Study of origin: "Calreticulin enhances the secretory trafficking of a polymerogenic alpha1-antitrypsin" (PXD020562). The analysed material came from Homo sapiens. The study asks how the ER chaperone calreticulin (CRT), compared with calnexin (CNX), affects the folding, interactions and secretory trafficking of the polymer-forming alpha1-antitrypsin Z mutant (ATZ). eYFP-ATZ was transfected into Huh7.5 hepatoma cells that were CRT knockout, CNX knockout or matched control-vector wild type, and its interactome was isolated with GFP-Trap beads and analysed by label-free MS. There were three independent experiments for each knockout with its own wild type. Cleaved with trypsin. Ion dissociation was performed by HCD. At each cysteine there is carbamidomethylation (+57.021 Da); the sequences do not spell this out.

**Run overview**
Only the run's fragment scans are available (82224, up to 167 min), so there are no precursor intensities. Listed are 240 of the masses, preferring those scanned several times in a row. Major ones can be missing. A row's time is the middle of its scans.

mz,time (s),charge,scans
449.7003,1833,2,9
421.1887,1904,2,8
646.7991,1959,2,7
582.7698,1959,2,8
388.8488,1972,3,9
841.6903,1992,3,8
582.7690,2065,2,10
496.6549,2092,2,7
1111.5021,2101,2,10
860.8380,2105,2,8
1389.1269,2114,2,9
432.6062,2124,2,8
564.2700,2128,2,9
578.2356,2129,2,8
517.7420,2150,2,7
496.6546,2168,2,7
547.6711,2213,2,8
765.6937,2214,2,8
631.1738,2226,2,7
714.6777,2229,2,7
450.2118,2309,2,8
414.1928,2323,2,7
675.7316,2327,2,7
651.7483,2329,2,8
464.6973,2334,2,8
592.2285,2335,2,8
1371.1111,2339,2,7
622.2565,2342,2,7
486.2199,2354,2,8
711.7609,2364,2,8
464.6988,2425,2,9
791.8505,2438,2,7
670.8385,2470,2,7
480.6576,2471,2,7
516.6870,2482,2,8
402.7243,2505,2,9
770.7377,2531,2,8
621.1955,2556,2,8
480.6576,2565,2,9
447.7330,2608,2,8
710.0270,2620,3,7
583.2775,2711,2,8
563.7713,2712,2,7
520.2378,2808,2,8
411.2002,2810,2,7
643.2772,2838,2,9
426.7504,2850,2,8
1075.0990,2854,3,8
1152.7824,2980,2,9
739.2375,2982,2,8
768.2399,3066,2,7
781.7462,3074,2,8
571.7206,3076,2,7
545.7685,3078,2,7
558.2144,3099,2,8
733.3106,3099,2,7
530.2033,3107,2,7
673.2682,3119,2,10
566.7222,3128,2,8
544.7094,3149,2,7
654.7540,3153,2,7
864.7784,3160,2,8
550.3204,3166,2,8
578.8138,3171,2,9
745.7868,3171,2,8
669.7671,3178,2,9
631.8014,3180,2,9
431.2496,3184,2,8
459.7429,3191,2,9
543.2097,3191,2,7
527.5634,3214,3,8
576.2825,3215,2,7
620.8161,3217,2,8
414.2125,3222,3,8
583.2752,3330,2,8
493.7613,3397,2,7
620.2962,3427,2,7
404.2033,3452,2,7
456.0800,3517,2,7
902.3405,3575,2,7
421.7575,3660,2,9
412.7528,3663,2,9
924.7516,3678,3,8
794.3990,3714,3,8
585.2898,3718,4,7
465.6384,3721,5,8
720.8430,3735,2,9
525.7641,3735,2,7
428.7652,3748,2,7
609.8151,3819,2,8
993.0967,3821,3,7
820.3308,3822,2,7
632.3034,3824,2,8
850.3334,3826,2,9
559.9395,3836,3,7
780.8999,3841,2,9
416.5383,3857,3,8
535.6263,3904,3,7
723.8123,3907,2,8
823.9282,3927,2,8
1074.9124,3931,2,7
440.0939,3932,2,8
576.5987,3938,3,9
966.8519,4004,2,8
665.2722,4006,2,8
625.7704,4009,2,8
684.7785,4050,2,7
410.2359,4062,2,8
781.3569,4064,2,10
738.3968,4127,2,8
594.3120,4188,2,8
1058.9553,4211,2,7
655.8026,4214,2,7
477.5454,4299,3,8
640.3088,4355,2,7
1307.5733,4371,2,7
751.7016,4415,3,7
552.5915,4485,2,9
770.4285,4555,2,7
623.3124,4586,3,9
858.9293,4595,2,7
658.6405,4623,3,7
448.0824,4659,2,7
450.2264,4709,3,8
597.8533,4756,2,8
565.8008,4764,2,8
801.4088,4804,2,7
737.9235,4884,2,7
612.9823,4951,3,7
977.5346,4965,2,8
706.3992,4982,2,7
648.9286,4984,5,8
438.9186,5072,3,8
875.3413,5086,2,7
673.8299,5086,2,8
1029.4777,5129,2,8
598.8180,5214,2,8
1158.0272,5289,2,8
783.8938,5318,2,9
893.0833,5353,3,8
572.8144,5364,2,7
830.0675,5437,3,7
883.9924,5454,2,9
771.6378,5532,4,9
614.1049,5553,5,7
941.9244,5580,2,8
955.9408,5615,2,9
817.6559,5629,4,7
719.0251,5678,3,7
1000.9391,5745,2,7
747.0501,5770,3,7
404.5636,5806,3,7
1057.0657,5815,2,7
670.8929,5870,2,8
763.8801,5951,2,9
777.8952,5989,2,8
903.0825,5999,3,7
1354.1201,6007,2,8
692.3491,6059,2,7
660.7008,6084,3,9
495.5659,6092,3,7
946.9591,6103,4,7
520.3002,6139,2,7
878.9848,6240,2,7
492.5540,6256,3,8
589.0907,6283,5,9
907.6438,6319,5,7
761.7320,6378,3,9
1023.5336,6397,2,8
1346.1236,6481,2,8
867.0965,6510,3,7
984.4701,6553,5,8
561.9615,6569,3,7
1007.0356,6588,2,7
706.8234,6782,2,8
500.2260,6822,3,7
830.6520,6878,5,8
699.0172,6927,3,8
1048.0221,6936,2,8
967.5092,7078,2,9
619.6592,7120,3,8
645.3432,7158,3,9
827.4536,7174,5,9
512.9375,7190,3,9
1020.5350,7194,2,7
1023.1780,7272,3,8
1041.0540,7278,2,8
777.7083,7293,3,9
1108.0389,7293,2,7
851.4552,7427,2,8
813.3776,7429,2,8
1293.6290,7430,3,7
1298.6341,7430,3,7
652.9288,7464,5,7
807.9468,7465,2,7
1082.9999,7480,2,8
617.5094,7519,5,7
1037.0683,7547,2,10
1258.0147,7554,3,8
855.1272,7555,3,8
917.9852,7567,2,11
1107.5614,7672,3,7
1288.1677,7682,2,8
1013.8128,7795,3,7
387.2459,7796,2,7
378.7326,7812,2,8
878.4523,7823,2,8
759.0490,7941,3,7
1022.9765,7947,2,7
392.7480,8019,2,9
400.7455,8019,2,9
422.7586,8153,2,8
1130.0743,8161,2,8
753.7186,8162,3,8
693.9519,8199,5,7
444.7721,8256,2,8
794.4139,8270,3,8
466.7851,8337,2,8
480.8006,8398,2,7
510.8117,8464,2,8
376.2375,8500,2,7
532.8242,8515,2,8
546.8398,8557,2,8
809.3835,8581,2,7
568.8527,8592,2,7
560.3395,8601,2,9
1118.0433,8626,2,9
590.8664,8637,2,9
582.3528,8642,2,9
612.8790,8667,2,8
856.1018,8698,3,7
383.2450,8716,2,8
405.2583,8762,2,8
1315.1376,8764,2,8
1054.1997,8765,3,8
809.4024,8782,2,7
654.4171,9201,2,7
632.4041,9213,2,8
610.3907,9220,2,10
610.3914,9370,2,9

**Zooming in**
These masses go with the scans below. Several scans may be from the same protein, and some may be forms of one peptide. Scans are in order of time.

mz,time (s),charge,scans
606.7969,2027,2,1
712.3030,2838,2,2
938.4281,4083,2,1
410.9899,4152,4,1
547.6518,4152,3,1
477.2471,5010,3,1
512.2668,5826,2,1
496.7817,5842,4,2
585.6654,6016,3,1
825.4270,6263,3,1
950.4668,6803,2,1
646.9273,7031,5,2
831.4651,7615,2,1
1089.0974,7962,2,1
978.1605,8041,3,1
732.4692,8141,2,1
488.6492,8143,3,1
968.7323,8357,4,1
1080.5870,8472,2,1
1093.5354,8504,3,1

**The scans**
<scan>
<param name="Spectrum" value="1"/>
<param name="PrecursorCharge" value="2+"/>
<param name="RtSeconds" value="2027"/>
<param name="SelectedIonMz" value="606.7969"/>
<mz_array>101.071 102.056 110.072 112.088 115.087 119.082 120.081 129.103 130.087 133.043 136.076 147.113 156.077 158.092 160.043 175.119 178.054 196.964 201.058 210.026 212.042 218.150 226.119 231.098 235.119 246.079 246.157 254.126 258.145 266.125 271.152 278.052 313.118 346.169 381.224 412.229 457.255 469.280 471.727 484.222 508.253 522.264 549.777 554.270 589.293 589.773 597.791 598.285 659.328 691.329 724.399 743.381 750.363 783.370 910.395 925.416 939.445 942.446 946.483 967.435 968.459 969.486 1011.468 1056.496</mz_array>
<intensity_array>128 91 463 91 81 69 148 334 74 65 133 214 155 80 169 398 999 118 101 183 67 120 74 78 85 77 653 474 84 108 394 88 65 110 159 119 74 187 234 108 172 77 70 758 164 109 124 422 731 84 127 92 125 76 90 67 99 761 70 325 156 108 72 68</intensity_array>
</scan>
Sequence: NRPADHFEAR
Conf.: 99%
Other contenders: none found
Peak labels:
| m/z | ion |
|---|---|
| 942.446 | y(8) |
| 554.270 | b(5) |
| 659.328 | y(5) |
| 246.157 | y(2) |
| 254.126 | b(2)-NH3 |
| 110.072 | immonium H |
| 598.285 | precursor-NH3++ |
| 175.119 | y(1) |
| 271.152 | b(2) |
| 967.435 | b(8) |
| 471.727 | y(8)++ |
| 120.081 | immonium F |
| 597.791 | precursor-H2O++ |
| 346.169 | b(6)++ |
| 484.222 | b(8)++ |
| 939.445 | a(8) |
| 112.088 | immonium R-NH3 |
| 102.056 | immonium E |
| 691.329 | b(6) |
| 158.092 | y(1)-NH3 |
| 522.264 | y(4) |
| 549.777 | y(9)++ |
| 925.416 | y(8)-NH3 |

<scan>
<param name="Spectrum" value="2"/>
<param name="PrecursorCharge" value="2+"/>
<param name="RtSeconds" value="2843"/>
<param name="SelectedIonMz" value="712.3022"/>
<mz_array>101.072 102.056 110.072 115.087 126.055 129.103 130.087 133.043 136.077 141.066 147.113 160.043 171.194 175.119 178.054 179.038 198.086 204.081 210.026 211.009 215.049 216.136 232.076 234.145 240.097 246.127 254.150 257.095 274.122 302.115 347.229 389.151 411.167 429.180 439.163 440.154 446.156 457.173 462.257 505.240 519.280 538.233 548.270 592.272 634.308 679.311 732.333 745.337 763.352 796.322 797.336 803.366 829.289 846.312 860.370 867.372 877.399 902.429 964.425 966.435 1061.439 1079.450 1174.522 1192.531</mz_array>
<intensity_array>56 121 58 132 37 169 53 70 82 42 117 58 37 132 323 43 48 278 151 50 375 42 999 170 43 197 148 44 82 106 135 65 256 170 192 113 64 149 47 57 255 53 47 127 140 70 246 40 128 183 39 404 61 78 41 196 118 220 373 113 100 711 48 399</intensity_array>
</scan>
Sequence: ACIDSNEDGDLSK
Conf.: 99%
Other contenders: none found
Peak labels:
| m/z | ion |
|---|---|
| 232.076 | b(2) |
| 1079.450 | y(10) |
| 1192.531 | y(11) |
| 964.425 | y(9) |
| 204.081 | a(2) |
| 519.280 | y(5) |
| 246.127 | internal CI-CO |
| 234.145 | y(2) |
| 129.103 | y(1)-H2O |
| 634.308 | y(6) |
| 347.229 | y(3) |
| 763.352 | y(7) |
| 102.056 | immonium E |
| 877.399 | y(8) |
| 147.113 | y(1) |
| 1061.439 | y(10)-H2O |
| 274.122 | internal CI |
| 133.043 | immonium C(cam) |
| 389.151 | internal CID |
| 446.156 | internal DSNE |
| 130.087 | y(1)-NH3 |
| 1174.522 | y(11)-H2O |
| 462.257 | y(4) |
| 216.136 | y(2)-H2O |
| 860.370 | y(8)-NH3 |
| 745.337 | y(7)-H2O |

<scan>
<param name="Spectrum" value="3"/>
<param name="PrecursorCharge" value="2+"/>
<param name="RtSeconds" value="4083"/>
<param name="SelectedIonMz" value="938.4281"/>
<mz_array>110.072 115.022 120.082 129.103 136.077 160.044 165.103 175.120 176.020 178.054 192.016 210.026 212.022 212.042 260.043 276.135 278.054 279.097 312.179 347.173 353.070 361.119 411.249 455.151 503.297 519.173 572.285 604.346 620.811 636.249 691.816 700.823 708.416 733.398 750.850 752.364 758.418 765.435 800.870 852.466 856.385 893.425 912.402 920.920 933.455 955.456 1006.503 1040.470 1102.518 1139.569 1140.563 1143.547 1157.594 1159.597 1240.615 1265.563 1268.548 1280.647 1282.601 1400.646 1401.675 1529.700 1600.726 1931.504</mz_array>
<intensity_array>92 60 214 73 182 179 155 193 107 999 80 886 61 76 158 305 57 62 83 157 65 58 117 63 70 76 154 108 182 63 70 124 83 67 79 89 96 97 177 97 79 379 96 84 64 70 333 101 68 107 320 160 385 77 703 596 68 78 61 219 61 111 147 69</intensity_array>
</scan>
Sequence: FQAECPHLCETSLAGR
Conf.: 99%
Other contenders: none found
Peak labels:
| m/z | ion |
|---|---|
| 1240.615 | y(11) |
| 893.425 | y(8) |
| 1006.503 | y(9) |
| 276.135 | b(2) |
| 1400.646 | y(12) |
| 120.082 | immonium F |
| 175.120 | y(1) |
| 620.811 | y(11)++ |
| 800.870 | y(14)++ |
| 347.173 | b(3) |
| 572.285 | y(10)++ |
| 1600.726 | y(14) |
| 700.823 | y(12)++ |
| 1529.700 | y(13) |
| 604.346 | y(6) |
| 110.072 | immonium H |
| 856.385 | y(15)-NH3++ |
| 691.816 | y(12)-H2O++ |
| 503.297 | y(5) |
| 636.249 | b(5) |
| 361.119 | internal AEC |

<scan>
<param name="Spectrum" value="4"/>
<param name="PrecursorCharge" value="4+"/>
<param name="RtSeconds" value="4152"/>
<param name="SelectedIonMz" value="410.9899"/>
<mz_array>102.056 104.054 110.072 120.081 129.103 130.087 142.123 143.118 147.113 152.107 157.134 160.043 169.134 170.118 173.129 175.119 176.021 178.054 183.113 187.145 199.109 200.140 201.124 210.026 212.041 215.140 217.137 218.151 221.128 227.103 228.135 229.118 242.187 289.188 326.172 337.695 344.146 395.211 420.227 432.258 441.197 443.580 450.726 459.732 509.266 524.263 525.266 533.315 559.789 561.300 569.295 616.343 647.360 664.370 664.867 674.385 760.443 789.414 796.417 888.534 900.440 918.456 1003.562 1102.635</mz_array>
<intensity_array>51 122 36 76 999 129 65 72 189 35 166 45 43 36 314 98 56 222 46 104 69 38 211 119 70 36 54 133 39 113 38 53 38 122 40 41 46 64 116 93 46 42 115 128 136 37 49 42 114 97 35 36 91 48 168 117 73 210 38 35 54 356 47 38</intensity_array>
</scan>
Sequence: ALKPEVDKLNIMAAK
Conf.: 99%
Other contenders: none found
Peak labels:
| m/z | ion |
|---|---|
| 129.103 | y(1)-H2O |
| 201.124 | y(2)-NH3 |
| 147.113 | y(1) |
| 664.867 | y(12)++ |
| 157.134 | a(2) |
| 218.151 | y(2) |
| 130.087 | y(1)-NH3 |
| 289.188 | y(3) |
| 104.054 | immonium M |
| 420.227 | y(4) |
| 432.258 | b(8)-H2O++ |
| 647.360 | y(6) |
| 760.443 | y(7) |
| 102.056 | immonium E |
| 1003.562 | y(9) |
| 344.146 | internal EVD |
| 441.197 | internal PEVD |
| 443.580 | y(12)+++ |
| 533.315 | y(5) |
| 326.172 | internal PEV |
| 1102.635 | y(10) |
| 200.140 | y(2)-H2O |
| 616.343 | y(11)++ |
| 888.534 | y(8) |
| 569.295 | internal PEVDK |

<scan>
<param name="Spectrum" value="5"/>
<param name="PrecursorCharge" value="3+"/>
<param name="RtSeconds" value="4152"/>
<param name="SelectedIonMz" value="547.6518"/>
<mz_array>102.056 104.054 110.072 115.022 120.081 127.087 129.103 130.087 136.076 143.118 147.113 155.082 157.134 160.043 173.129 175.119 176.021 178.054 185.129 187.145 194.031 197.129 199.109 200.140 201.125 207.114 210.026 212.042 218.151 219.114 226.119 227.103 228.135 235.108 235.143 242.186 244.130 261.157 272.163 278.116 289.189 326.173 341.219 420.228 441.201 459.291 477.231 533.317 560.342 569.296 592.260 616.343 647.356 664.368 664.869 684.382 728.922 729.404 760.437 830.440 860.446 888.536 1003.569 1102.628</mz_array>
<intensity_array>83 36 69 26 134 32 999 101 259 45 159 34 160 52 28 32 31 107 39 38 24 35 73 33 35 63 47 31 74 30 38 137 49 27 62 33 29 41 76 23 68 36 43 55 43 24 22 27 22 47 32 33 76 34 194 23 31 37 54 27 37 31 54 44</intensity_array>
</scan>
The same neutral mass as scan 4, at another charge and at about the same time. Shared peaks include scan 4's y(5), y(6), y(7), y(8), y(9), y(10), y(11)++ and y(12)++.
Sequence: ALKPEVDKLNIMAAK
Conf.: 99%
Other contenders: none found
Peak labels:
| m/z | ion |
|---|---|
| 129.103 | y(1)-H2O |
| 664.869 | y(12)++ |
| 157.134 | a(2) |
| 147.113 | y(1) |
| 130.087 | y(1)-NH3 |
| 102.056 | immonium E |
| 272.163 | y(3)-NH3 |
| 647.356 | y(6) |
| 218.151 | y(2) |
| 289.189 | y(3) |
| 420.228 | y(4) |
| 760.437 | y(7) |
| 1003.569 | y(9) |
| 569.296 | internal PEVDK |
| 1102.628 | y(10) |
| 441.201 | internal PEVD |
| 341.219 | internal LNI |
| 261.157 | b(5)-H2O++ |
| 185.129 | b(2) |
| 326.173 | internal PEV |
| 104.054 | immonium M |
| 197.129 | b(4)-NH3++ |
| 201.125 | y(2)-NH3 |
| 200.140 | y(2)-H2O |
| 616.343 | y(11)++ |
| 728.922 | y(13)++ |
| 888.536 | y(8) |
| 533.317 | y(5) |

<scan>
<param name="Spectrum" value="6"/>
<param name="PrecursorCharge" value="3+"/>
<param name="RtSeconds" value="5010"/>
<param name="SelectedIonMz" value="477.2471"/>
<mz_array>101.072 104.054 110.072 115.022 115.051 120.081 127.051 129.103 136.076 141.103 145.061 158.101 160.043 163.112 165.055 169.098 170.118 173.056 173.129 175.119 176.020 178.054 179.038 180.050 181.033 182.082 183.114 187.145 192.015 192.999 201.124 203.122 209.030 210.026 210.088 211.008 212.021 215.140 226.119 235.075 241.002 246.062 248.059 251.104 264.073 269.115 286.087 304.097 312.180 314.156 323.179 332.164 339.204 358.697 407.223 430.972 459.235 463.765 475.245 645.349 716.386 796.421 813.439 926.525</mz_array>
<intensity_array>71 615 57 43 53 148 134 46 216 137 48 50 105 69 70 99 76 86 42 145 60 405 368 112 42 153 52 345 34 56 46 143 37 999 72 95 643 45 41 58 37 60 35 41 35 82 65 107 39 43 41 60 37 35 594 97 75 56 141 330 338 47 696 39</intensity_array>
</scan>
Sequence: GDMVTLPAGIYHR
Conf.: 99%
Other contenders: none found
Peak labels:
| m/z | ion |
|---|---|
| 813.439 | y(7) |
| 104.054 | immonium M |
| 407.223 | y(7)++ |
| 716.386 | y(6) |
| 645.349 | y(5) |
| 136.076 | immonium Y |
| 175.119 | y(1) |
| 475.245 | y(3) |
| 304.097 | b(3) |
| 173.056 | b(2) |
| 286.087 | b(3)-H2O |
| 332.164 | internal MVT |
| 110.072 | immonium H |
| 463.765 | y(8)++ |
| 145.061 | a(2) |
| 796.421 | y(7)-NH3 |
| 314.156 | internal MVT-H2O |
| 323.179 | y(5)++ |
| 226.119 | internal PAG |
| 312.180 | y(2) |
| 926.525 | y(8) |
| 339.204 | internal LPAG |
| 358.697 | y(6)++ |

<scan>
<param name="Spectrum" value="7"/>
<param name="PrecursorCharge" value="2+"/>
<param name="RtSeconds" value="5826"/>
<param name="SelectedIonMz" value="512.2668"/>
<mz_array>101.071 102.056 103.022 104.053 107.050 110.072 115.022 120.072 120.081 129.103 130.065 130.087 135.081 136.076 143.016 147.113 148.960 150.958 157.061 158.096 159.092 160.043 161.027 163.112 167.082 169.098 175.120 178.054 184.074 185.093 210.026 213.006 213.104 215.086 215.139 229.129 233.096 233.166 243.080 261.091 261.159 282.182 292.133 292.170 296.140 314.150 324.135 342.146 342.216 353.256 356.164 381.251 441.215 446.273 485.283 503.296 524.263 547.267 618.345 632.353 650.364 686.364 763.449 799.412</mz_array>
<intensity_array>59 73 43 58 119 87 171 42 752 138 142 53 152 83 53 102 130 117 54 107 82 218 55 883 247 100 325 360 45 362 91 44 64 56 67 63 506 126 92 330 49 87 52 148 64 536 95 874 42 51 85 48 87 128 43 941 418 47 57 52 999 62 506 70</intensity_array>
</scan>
Sequence: EMLFGSLAR
Conf.: 99%
Other contenders: none found
Peak labels:
| m/z | ion |
|---|---|
| 650.364 | y(6) |
| 503.296 | y(5) |
| 120.081 | immonium F |
| 233.096 | a(2) |
| 763.449 | y(7) |
| 261.091 | b(2) |
| 175.120 | y(1) |
| 446.273 | y(4) |
| 233.166 | internal LF-CO |
| 158.096 | y(1)-NH3 |
| 243.080 | b(2)-H2O |
| 356.164 | b(3)-H2O |
| 102.056 | a(1) |
| 229.129 | y(2)-NH3 |
| 104.053 | immonium M |
| 292.133 | internal FGS |
| 632.353 | y(6)-H2O |
| 261.159 | internal LF |
| 485.283 | y(5)-H2O |
| 342.216 | y(3)-NH3 |

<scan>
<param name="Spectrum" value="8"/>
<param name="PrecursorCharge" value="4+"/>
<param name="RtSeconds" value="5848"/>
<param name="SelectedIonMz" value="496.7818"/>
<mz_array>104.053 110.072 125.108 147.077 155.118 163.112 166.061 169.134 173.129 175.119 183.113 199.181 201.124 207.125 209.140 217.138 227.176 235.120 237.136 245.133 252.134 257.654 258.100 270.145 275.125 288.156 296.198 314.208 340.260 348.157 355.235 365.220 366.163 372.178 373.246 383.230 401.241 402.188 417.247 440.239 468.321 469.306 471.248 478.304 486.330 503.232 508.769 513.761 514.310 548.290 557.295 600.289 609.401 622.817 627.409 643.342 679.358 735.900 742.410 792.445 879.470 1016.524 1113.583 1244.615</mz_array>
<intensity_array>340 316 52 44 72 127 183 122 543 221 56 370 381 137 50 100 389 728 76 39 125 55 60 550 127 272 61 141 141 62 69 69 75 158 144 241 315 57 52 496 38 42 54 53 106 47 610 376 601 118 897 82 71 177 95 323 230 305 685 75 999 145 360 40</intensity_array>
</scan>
Sequence: LSSLIILMPHHVEPLER
Conf.: 99%
Other contenders: none found
Peak labels:
| m/z | ion |
|---|---|
| 879.470 | y(7) |
| 557.295 | y(9)++ |
| 235.120 | internal PH |
| 742.410 | y(6) |
| 508.769 | y(8)++ |
| 270.145 | b(3)-H2O |
| 173.129 | a(2) |
| 440.239 | y(7)++ |
| 227.176 | internal LI |
| 201.124 | b(2) |
| 199.181 | internal LI-CO |
| 1113.583 | y(9) |
| 104.053 | immonium M |
| 643.342 | y(5) |
| 110.072 | immonium H |
| 401.241 | b(4) |
| 288.156 | b(3) |
| 383.230 | b(4)-H2O |
| 679.358 | y(11)++ |
| 175.119 | y(1) |
| 622.817 | y(10)++ |
| 372.178 | internal PHH |
| 1016.524 | y(8) |
| 373.246 | a(4) |
| 340.260 | internal LII |
| 314.208 | internal SLI |
| 207.125 | internal PH-CO |
| 275.125 | internal HH |
| 548.290 | y(9)-H2O++ |
| 217.138 | internal LM-CO |
| 627.409 | b(6) |
| 600.289 | internal PHHVE |
| 237.136 | internal HV |
| 366.163 | internal MPH |
| 792.445 | y(13)++ |
| 609.401 | b(6)-H2O |
| 296.198 | internal SLI-H2O |
| 183.113 | b(2)-H2O |
| 257.654 | y(4)++ |
| 471.248 | internal PHHV |
| 417.247 | y(3) |
| 209.140 | internal HV-CO |
| 1244.615 | y(10) |
| 245.133 | internal LM |

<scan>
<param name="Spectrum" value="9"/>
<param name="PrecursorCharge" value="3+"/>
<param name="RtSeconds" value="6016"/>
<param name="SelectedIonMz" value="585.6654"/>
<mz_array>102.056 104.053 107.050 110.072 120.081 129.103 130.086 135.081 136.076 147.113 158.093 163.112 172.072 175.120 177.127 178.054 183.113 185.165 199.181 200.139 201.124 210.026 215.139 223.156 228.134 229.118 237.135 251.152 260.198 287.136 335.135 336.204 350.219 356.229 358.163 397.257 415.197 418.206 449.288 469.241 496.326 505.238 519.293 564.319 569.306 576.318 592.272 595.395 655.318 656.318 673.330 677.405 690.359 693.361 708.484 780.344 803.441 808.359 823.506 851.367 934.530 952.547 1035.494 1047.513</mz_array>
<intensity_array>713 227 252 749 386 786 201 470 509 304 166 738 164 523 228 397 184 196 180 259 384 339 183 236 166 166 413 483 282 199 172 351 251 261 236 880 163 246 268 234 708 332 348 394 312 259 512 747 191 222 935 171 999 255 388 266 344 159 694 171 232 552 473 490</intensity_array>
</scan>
Sequence: KNIYGNIEDLVVHIK
Conf.: 99%
Other contenders: none found
Peak labels:
| m/z | ion |
|---|---|
| 690.359 | b(6) |
| 673.330 | b(6)-NH3 |
| 397.257 | y(3) |
| 129.103 | y(1)-H2O |
| 110.072 | immonium H |
| 595.395 | y(5) |
| 102.056 | immonium E |
| 496.326 | y(4) |
| 823.506 | y(7) |
| 952.547 | y(8) |
| 136.076 | immonium Y |
| 1047.513 | b(9) |
| 251.152 | internal HI |
| 237.135 | internal VH |
| 708.484 | y(6) |
| 201.124 | internal DL-CO |
| 336.204 | internal VVH |
| 519.293 | b(4) |
| 803.441 | b(7) |
| 147.113 | y(1) |
| 260.198 | y(2) |
| 449.288 | internal LVVH |
| 356.229 | b(3) |
| 200.139 | internal NI-CO |
| 576.318 | b(5) |
| 350.219 | internal VHI |
| 223.156 | internal HI-CO |
| 358.163 | internal IED |
| 934.530 | y(8)-H2O |
| 130.086 | y(1)-NH3 |
| 335.135 | internal YGN |
| 228.134 | internal NI |
| 229.118 | internal DL |
| 172.072 | internal GN |

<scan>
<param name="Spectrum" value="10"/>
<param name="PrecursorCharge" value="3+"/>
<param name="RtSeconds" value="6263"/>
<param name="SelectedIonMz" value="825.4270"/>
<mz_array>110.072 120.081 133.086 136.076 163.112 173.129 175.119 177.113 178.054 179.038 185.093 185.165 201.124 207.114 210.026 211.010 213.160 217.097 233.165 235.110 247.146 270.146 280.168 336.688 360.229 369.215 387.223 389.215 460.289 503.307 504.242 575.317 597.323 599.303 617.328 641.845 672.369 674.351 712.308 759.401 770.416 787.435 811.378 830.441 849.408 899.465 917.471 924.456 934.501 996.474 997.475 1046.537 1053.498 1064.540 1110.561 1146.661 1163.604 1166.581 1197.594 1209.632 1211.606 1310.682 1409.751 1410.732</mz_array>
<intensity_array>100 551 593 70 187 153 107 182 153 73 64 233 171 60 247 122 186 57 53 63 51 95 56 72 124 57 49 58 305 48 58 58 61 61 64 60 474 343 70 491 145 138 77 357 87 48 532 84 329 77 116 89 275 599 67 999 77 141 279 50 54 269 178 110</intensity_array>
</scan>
Sequence: VTSVVFHPSQDLVFSASPDATIR at M+1
Conf.: 90%
Other contenders: none found
Peak labels:
| m/z | ion |
|---|---|
| 1064.540 | y(10) |
| 120.081 | immonium F |
| 917.471 | y(9) |
| 759.401 | y(7) |
| 672.369 | y(6) |
| 830.441 | y(8) |
| 460.289 | y(4) |
| 1197.594 | b(11) |
| 1310.682 | b(12) |
| 185.165 | internal LV-CO |
| 213.160 | internal LV |
| 1409.751 | b(13) |
| 201.124 | b(2) |
| 173.129 | a(2) |
| 770.416 | b(7) |
| 360.229 | internal LVF |
| 175.119 | y(1) |
| 110.072 | immonium H |
| 270.146 | b(3)-H2O |
| 1046.537 | y(10)-H2O |
| 1163.604 | y(11) |
| 336.688 | y(6)++ |
| 185.093 | internal PS |
| 235.110 | internal FS |
| 599.303 | b(11)++ |
| 207.114 | internal FS-CO |
| 575.317 | y(5) |
| 217.097 | internal FS-H2O |
| 369.215 | b(4)-H2O |
| 247.146 | internal VF |
| 387.223 | b(4) |
| 899.465 | y(9)-H2O |

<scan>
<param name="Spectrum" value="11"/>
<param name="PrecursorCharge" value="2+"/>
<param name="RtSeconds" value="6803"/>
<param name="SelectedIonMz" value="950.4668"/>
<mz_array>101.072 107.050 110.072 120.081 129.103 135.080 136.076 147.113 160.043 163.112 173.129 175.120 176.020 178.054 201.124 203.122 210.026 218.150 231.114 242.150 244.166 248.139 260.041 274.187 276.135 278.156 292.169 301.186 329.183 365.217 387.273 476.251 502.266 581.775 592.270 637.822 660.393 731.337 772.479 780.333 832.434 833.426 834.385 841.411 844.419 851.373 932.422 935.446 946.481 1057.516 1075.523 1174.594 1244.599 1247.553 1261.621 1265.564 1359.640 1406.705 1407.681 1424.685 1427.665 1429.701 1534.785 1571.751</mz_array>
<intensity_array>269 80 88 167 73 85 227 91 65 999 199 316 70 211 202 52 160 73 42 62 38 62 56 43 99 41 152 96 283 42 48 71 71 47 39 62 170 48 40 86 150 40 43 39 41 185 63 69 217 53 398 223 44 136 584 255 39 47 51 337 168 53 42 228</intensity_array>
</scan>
Sequence: SLQFYSVENGDCLLVR
Conf.: 99%
Other contenders: none found
Peak labels:
| m/z | ion |
|---|---|
| 1261.621 | y(11) |
| 1075.523 | y(9) |
| 1424.685 | y(12) |
| 175.120 | y(1) |
| 329.183 | b(3) |
| 101.072 | immonium Q |
| 1571.751 | y(13) |
| 136.076 | immonium Y |
| 1174.594 | y(10) |
| 946.481 | y(8) |
| 201.124 | b(2) |
| 173.129 | a(2) |
| 660.393 | y(5) |
| 120.081 | immonium F |
| 832.434 | y(7) |
| 276.135 | internal QF |
| 301.186 | a(3) |
| 476.251 | b(4) |
| 242.150 | internal LQ |
| 248.139 | internal QF-CO |
| 1057.516 | y(9)-H2O |
| 387.273 | y(3) |
| 1244.599 | y(11)-NH3 |
| 274.187 | y(2) |
| 841.411 | y(14)-H2O++ |

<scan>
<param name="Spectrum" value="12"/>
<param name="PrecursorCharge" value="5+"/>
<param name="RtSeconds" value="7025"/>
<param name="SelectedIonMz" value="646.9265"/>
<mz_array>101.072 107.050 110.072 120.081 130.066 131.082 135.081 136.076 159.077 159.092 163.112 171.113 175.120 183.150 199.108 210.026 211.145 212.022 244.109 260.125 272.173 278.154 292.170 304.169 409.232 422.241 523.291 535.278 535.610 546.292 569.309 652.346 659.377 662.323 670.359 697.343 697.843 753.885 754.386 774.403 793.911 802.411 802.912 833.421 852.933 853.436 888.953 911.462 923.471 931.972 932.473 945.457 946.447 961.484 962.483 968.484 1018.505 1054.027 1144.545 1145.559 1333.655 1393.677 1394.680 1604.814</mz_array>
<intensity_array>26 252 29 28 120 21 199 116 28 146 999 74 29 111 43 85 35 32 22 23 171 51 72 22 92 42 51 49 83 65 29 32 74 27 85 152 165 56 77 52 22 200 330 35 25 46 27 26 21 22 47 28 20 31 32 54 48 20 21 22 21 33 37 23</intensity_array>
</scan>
Sequence: SGPPPEHLPSSPLPPHPPSQPCTPELPAGPR
Conf.: 60%
Other contenders: none found
Peak labels:
| m/z | ion |
|---|---|
| 802.912 | y(15)++ M+1 |
| 802.411 | y(15)++ |
| 272.173 | y(2) |
| 754.386 | y(14)++ M+1 |
| 753.885 | y(14)++ |
| 932.473 | y(26)+++ |
| 175.120 | y(1) |
| 110.072 | immonium H |
| 911.462 | b(18)++ |
| 101.072 | immonium Q |
| 1333.655 | y(25)++ |

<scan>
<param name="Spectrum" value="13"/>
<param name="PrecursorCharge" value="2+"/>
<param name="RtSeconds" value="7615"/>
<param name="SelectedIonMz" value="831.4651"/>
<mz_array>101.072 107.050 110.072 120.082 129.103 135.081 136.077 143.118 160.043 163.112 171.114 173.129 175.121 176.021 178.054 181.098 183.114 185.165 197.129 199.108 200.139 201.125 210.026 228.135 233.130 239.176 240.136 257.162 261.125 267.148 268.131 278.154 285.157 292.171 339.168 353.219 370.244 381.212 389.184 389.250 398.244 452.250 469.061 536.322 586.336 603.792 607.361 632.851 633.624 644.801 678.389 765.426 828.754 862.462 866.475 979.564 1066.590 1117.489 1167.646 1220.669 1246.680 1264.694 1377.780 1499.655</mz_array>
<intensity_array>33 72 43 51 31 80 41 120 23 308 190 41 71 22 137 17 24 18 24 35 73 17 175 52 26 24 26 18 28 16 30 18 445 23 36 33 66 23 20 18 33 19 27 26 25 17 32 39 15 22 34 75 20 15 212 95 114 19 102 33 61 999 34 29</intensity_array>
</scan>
Sequence: GLNLPTSITSAAFTLR
Conf.: 99%
Other contenders: none found
Peak labels:
| m/z | ion |
|---|---|
| 1264.694 | y(12) |
| 285.157 | b(3) |
| 866.475 | y(8) |
| 171.114 | b(2) |
| 143.118 | a(2) |
| 1066.590 | y(10) |
| 1167.646 | y(11) |
| 979.564 | y(9) |
| 765.426 | y(7) |
| 200.139 | internal LN-CO |
| 175.121 | y(1) |
| 370.244 | a(4) |
| 1246.680 | y(12)-H2O |
| 228.135 | internal LN |
| 120.082 | immonium F |
| 173.129 | internal SI-CO |
| 632.851 | y(12)++ |
| 199.108 | internal PT |
| 678.389 | y(6) |
| 1377.780 | y(13) |
| 398.244 | b(4) |
| 607.361 | y(5) |
| 268.131 | b(3)-NH3 |
| 536.322 | y(4) |
| 183.114 | internal SI-H2O |
| 381.212 | b(4)-NH3 |
| 389.250 | y(3) |
| 257.162 | a(3) |
| 201.125 | internal SI |
| 181.098 | internal PT-H2O |
| 267.148 | b(3)-H2O |

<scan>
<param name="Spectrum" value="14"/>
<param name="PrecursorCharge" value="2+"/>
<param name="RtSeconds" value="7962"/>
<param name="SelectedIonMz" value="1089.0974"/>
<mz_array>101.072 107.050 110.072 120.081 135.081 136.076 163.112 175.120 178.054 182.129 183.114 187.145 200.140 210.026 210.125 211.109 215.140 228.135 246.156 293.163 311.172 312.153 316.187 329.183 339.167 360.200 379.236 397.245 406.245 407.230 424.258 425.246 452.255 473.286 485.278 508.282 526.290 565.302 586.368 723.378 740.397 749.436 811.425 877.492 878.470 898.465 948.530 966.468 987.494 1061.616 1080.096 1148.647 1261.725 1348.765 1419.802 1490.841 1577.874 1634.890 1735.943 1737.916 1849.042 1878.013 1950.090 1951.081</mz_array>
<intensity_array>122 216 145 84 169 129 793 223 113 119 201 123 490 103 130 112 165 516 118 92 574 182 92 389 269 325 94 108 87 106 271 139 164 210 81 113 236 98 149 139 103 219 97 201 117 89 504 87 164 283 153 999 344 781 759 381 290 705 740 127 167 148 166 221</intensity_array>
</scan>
Sequence: QVTITGSAASISLAQYLINAR
Conf.: 99%
Other contenders: none found
Peak labels:
| m/z | ion |
|---|---|
| 1148.647 | y(10) |
| 1348.765 | y(12) |
| 1419.802 | y(13) |
| 1735.943 | y(17) |
| 1634.890 | y(16) |
| 311.172 | b(3)-H2O |
| 228.135 | b(2) |
| 948.530 | y(8) |
| 200.140 | a(2) |
| 329.183 | b(3) |
| 1490.841 | y(14) |
| 1261.725 | y(11) |
| 360.200 | y(3) |
| 1577.874 | y(15) |
| 1061.616 | y(9) |
| 424.258 | b(4)-H2O |
| 526.290 | b(5)-NH3 |
| 175.120 | y(1) |
| 1951.081 | y(19) M+1 |
| 749.436 | y(6) |
| 473.286 | y(4) |
| 877.492 | y(7) |
| 312.153 | b(3)-NH3 |
| 1849.042 | y(18) |
| 1950.090 | y(19) |
| 215.140 | internal TI |
| 1080.096 | precursor-H2O++ |
| 586.368 | y(5) |
| 425.246 | b(4)-NH3 |
| 210.125 | b(2)-H2O |
| 136.076 | immonium Y |
| 187.145 | internal TI-CO |
| 101.072 | a(1) |
| 246.156 | y(2) |
| 211.109 | b(2)-NH3 |
| 740.397 | b(8)-H2O |
| 811.425 | b(9)-H2O |
| 316.187 | internal TIT |
| 898.465 | b(10)-H2O |

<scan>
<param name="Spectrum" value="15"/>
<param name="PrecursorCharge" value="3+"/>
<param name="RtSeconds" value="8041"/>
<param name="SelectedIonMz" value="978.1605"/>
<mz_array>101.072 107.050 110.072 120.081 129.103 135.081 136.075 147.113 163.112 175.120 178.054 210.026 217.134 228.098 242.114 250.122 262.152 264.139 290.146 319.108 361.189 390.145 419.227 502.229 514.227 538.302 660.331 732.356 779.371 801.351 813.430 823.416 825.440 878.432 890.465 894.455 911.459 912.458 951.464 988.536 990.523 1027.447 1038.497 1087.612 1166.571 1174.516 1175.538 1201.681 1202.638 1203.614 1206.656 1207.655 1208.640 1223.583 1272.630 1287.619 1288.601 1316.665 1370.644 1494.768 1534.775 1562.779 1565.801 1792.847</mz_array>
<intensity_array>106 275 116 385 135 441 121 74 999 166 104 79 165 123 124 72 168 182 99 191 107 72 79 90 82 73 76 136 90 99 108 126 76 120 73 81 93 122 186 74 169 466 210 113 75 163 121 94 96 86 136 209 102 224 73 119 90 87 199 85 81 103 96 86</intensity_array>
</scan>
Sequence: KEVLSGFQVVLEDTVLFPEGGGQPDDR at M+1
Conf.: 70%
Other contenders: KEVLSGFQ[+0.9840]VVLEDTVLFPEGGGQPDDR (confidence 20%)
Peak labels under the best match:
| m/z | ion |
|---|---|
| 1027.447 | y(10) |
| 120.081 | immonium F |
| 175.120 | y(1) |
| 1174.516 | y(11) |
| 1087.612 | b(10) |
| 101.072 | immonium Q |
| 290.146 | y(2) |
| 801.351 | y(8) |
| 502.229 | y(4) |
| 514.227 | y(10)++ |

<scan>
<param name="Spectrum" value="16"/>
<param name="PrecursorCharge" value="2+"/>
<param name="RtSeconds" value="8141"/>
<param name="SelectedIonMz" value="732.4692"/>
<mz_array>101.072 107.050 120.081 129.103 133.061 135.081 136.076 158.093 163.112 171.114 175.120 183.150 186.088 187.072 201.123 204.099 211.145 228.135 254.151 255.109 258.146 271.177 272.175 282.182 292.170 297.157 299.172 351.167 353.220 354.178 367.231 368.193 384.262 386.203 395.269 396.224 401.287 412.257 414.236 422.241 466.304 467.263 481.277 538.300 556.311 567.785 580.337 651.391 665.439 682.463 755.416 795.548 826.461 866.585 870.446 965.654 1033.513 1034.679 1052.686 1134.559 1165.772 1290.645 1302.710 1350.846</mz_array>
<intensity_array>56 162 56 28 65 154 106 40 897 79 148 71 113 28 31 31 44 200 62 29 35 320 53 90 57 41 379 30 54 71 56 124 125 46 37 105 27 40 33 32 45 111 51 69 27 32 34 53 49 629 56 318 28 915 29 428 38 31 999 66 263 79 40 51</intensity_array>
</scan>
Sequence: IGGALSVALPALLLR
Conf.: 99%
Other contenders: none found
Peak labels:
| m/z | ion |
|---|---|
| 1052.686 | y(10) |
| 866.585 | y(8) |
| 682.463 | y(6) |
| 965.654 | y(9) |
| 299.172 | b(4) |
| 271.177 | y(2)-NH3 |
| 795.548 | y(7) |
| 1165.772 | y(11) |
| 228.135 | b(3) |
| 175.120 | y(1) |
| 384.262 | y(3)-NH3 |
| 186.088 | internal GGA |
| 282.182 | internal ALP |
| 171.114 | b(2) |
| 183.150 | internal LP-CO |
| 353.220 | internal ALPA |
| 1350.846 | y(14) |
| 481.277 | b(6)-H2O |
| 665.439 | y(6)-NH3 |
| 211.145 | internal LP |
| 158.093 | y(1)-NH3 |
| 412.257 | b(5) |
| 395.269 | internal LPAL |
| 258.146 | internal SVA |
| 1034.679 | y(10)-H2O |
| 201.123 | internal LS |
| 401.287 | y(3) |

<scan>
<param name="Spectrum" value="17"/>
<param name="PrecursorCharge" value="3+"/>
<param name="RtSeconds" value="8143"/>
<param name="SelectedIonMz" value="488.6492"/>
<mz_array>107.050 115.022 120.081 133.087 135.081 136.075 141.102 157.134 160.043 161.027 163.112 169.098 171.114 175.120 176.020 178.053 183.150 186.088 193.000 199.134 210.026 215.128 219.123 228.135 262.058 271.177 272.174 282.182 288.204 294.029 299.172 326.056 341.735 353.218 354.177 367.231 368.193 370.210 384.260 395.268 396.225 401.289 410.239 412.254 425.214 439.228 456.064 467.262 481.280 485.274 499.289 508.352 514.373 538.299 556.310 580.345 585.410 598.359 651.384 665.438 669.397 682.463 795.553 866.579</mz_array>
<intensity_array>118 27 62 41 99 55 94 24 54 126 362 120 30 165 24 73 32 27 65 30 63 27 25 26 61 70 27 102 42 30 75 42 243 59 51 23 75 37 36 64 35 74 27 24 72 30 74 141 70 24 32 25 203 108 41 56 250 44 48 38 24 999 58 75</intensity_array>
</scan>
The same neutral mass as scan 16, in a different charge state and at about the same time. The peaks in common include that scan's b(3), b(4), b(5), y(1), y(3), y(6), y(7) and y(8).
Sequence: IGGALSVALPALLLR
Conf.: 99%
Other contenders: none found
Peak labels:
| m/z | ion |
|---|---|
| 682.463 | y(6) |
| 585.410 | y(5) |
| 341.735 | y(6)++ |
| 514.373 | y(4) |
| 175.120 | y(1) |
| 169.098 | internal PA |
| 282.182 | internal ALP |
| 141.102 | internal PA-CO |
| 299.172 | b(4) |
| 866.579 | y(8) |
| 401.289 | y(3) |
| 271.177 | y(2)-NH3 |
| 481.280 | b(6)-H2O |
| 395.268 | internal LPAL |
| 353.218 | internal ALPA |
| 795.553 | y(7) |
| 580.345 | b(7)-H2O |
| 651.384 | b(8)-H2O |
| 598.359 | b(7) |
| 288.204 | y(2) |
| 665.438 | y(6)-NH3 |
| 384.260 | y(3)-NH3 |
| 499.289 | b(6) |
| 171.114 | b(2) |
| 186.088 | internal GGA |
| 228.135 | b(3) |
| 508.352 | internal PALLL |
| 669.397 | b(8) |
| 412.254 | b(5) |

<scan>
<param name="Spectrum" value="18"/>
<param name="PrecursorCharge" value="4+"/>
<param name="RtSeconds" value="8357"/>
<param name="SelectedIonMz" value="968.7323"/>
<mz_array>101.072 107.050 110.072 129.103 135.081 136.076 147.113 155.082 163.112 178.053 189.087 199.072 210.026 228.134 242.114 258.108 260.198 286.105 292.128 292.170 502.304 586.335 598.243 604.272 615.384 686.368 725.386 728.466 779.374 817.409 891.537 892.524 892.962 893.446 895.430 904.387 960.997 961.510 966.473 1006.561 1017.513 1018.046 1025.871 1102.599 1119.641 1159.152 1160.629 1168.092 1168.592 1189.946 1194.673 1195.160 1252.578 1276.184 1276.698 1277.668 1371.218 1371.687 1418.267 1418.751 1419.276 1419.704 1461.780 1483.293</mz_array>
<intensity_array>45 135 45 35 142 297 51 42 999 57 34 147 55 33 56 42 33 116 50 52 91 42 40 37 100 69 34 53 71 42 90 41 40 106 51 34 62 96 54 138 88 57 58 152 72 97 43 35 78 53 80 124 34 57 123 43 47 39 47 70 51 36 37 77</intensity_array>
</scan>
Sequence: DTSPGSAYQ[+0.9840]EGGGLYALGLIHANHGGDIIDYLLNQLK
Conf.: 30%
Other contenders: DTSPGSAYQEGGGLYALGLIHANHGGDIIDYLLNQLK at M+1 (confidence 25%); DTSPGSAYQEGGGLYALGLIHAN[+0.9840]HGGDIIDYLLNQLK (confidence 10%)
Peak labels under the best match:
| m/z | ion |
|---|---|
| 136.076 | immonium Y |
| 1102.599 | y(20)++ |
| 199.072 | b(2)-H2O |
| 1006.561 | y(8) |
| 286.105 | b(3)-H2O |
| 615.384 | y(5) |
| 1159.152 | y(21)++ |
| 502.304 | y(4) |
| 891.537 | y(7) |
| 1194.673 | y(22)++ |
| 1119.641 | y(9) |
| 960.997 | y(17)++ |
| 1276.184 | y(23)++ |
| 242.114 | internal SPG |
| 728.466 | y(6) |
| 147.113 | y(1) |
| 1418.267 | y(27)++ |
| 110.072 | immonium H |
| 101.072 | immonium Q |
| 598.243 | b(7)-H2O |
| 892.962 | y(34)++++ |
| 1461.780 | y(13) |
| 129.103 | y(1)-H2O |
| 189.087 | a(2) |
| 228.134 | internal GGL |
| 260.198 | y(2) |

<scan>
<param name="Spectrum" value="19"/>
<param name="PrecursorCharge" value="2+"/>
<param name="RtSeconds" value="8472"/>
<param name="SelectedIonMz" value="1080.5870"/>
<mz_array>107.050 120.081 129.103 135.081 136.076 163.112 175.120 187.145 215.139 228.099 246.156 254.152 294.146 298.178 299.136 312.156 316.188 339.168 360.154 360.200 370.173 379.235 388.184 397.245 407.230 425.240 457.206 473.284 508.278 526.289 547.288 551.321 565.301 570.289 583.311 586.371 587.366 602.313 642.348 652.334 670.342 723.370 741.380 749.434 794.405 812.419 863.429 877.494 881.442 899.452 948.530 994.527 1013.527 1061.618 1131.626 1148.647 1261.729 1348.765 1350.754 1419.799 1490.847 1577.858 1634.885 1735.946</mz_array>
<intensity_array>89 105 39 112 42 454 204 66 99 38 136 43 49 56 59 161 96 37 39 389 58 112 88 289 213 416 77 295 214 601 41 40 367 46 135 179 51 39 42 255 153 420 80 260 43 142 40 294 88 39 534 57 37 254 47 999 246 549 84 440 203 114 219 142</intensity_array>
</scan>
Compared with scan 14, the neutral mass is about 17.02 Da lighter. Recurring here: that scan's y(10), y(11), y(12), y(13), y(14), y(15), y(16) and y(17). Moved by the same mass: scan 14's b(3) to 312.156.
Sequence: [-17.0265]-QVTITGSAASISLAQYLINAR
Conf.: 99%
Other contenders: none found
Peak labels:
| m/z | ion |
|---|---|
| 1148.647 | y(10) |
| 526.289 | b(5) |
| 1348.765 | y(12) |
| 948.530 | y(8) |
| 1419.799 | y(13) |
| 723.370 | b(8)-H2O |
| 425.240 | b(4) |
| 360.200 | y(3) |
| 565.301 | b(6)-H2O |
| 473.284 | y(4) |
| 877.494 | y(7) |
| 397.245 | a(4) |
| 749.434 | y(6) |
| 652.334 | b(7)-H2O |
| 1061.618 | y(9) |
| 1261.729 | y(11) |
| 1634.885 | y(16) |
| 508.278 | b(5)-H2O |
| 407.230 | b(4)-H2O |
| 175.120 | y(1) |
| 1490.847 | y(14) |
| 586.371 | y(5) |
| 312.156 | b(3) |
| 670.342 | b(7) |
| 812.419 | b(9) |
| 1735.946 | y(17) |
| 246.156 | y(2) |
| 583.311 | b(6) |
| 1577.858 | y(15) |
| 215.139 | internal TI |
| 316.188 | internal TIT |
| 881.442 | b(10)-H2O |
| 741.380 | b(8) |
| 187.145 | internal TI-CO |
| 994.527 | b(11)-H2O |
| 298.178 | internal TIT-H2O |
| 294.146 | b(3)-H2O |
| 1131.626 | y(10)-NH3 |
| 794.405 | b(9)-H2O |
| 136.076 | immonium Y |
| 642.348 | a(7) |
| 899.452 | b(10) |

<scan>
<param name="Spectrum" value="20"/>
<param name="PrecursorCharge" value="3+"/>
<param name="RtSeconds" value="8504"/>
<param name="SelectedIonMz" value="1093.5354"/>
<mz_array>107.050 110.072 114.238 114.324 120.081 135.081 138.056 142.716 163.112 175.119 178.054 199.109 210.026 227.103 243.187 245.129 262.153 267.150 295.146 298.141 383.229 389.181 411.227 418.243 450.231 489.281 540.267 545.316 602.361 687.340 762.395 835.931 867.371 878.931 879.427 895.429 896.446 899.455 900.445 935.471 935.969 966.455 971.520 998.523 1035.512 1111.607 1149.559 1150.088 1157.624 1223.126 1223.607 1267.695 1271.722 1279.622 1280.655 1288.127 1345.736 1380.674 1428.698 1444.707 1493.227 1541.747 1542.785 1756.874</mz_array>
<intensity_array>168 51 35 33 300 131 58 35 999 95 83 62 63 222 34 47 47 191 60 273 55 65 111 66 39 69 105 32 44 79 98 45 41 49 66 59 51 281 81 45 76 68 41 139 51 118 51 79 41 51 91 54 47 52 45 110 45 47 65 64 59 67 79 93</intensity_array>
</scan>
Sequence: FFPEAIEFIDEALSQNCGVLVHCLAGVSR
Conf.: 99%
Other contenders: none found
Peak labels:
| m/z | ion |
|---|---|
| 120.081 | immonium F |
| 899.455 | y(8) |
| 298.141 | internal PEA |
| 267.150 | a(2) |
| 998.523 | y(9) |
| 1111.607 | y(10) |
| 411.227 | internal PEAI |
| 540.267 | internal PEAIE |
| 762.395 | y(7) |
| 175.119 | y(1) |
| 1756.874 | y(16) |
| 687.340 | b(6)-H2O |
| 935.969 | y(17)++ M+1 |
| 489.281 | y(5) |
| 1541.747 | y(14) |
| 879.427 | y(16)++ M+1 |
| 418.243 | y(4) |
| 295.146 | b(2) |
| 1267.695 | y(12) |
| 1223.126 | y(22)++ |
| 1035.512 | y(19)++ |
| 1149.559 | y(21)++ |
| 110.072 | immonium H |
| 878.931 | y(16)++ |
| 245.129 | y(2)-NH3 |
| 262.153 | y(2) |
| 935.471 | y(17)++ |
| 602.361 | y(6) |
| 450.231 | y(8)++ |

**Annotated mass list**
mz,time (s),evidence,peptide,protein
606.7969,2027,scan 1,NRPADHFEAR,ADI1
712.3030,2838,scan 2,ACIDSNEDGDLSK,TPP2
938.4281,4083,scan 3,FQAECPHLCETSLAGR,DUSP9
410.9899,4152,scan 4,ALKPEVDKLNIMAAK,CTNNA1
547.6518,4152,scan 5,ALKPEVDKLNIMAAK,CTNNA1
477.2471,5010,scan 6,GDMVTLPAGIYHR,ADI1
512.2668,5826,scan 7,EMLFGSLAR,NRDC
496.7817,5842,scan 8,LSSLIILMPHHVEPLER,SERPINH1
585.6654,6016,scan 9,KNIYGNIEDLVVHIK,AGPS
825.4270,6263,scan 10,VTSVVFHPSQDLVFSASPDATIR at M+1,PRPF19
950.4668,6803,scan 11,SLQFYSVENGDCLLVR,TBCE
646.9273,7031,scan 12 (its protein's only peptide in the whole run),SGPPPEHLPSSPLPPHPPSQPCTPELPAGPR (uncertain),"KIF18B, if the peptide is right (rests on one peptide)"
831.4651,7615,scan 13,GLNLPTSITSAAFTLR,ARID3A (or a close relative)
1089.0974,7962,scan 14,QVTITGSAASISLAQYLINAR,PCBP1
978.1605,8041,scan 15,KEVLSGFQVVLEDTVLFPEGGGQPDDR at M+1 (uncertain),AARSD1
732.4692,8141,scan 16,IGGALSVALPALLLR,DUSP9
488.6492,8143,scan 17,IGGALSVALPALLLR,DUSP9
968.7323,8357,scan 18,DTSPGSAYQ[+0.9840]EGGGLYALGLIHANHGGDIIDYLLNQLK (only a guess),"PSMD1, if the peptide is right"
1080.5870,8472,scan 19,[-17.0265]-QVTITGSAASISLAQYLINAR,PCBP1
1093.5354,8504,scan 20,FFPEAIEFIDEALSQNCGVLVHCLAGVSR,DUSP9

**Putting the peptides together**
- Scans 1 and 6: 2 peptides of Acireductone dioxygenase (ADI1, Q9BV57). These scans cover residues 122-134 and 159-168 of its 179 residues.
- Scans 3, 16, 17 and 20: 3 peptides of Dual specificity protein phosphatase 9 (DUSP9, Q99956). These scans cover residues 38-52, 130-145 and 268-296 of its 384 residues.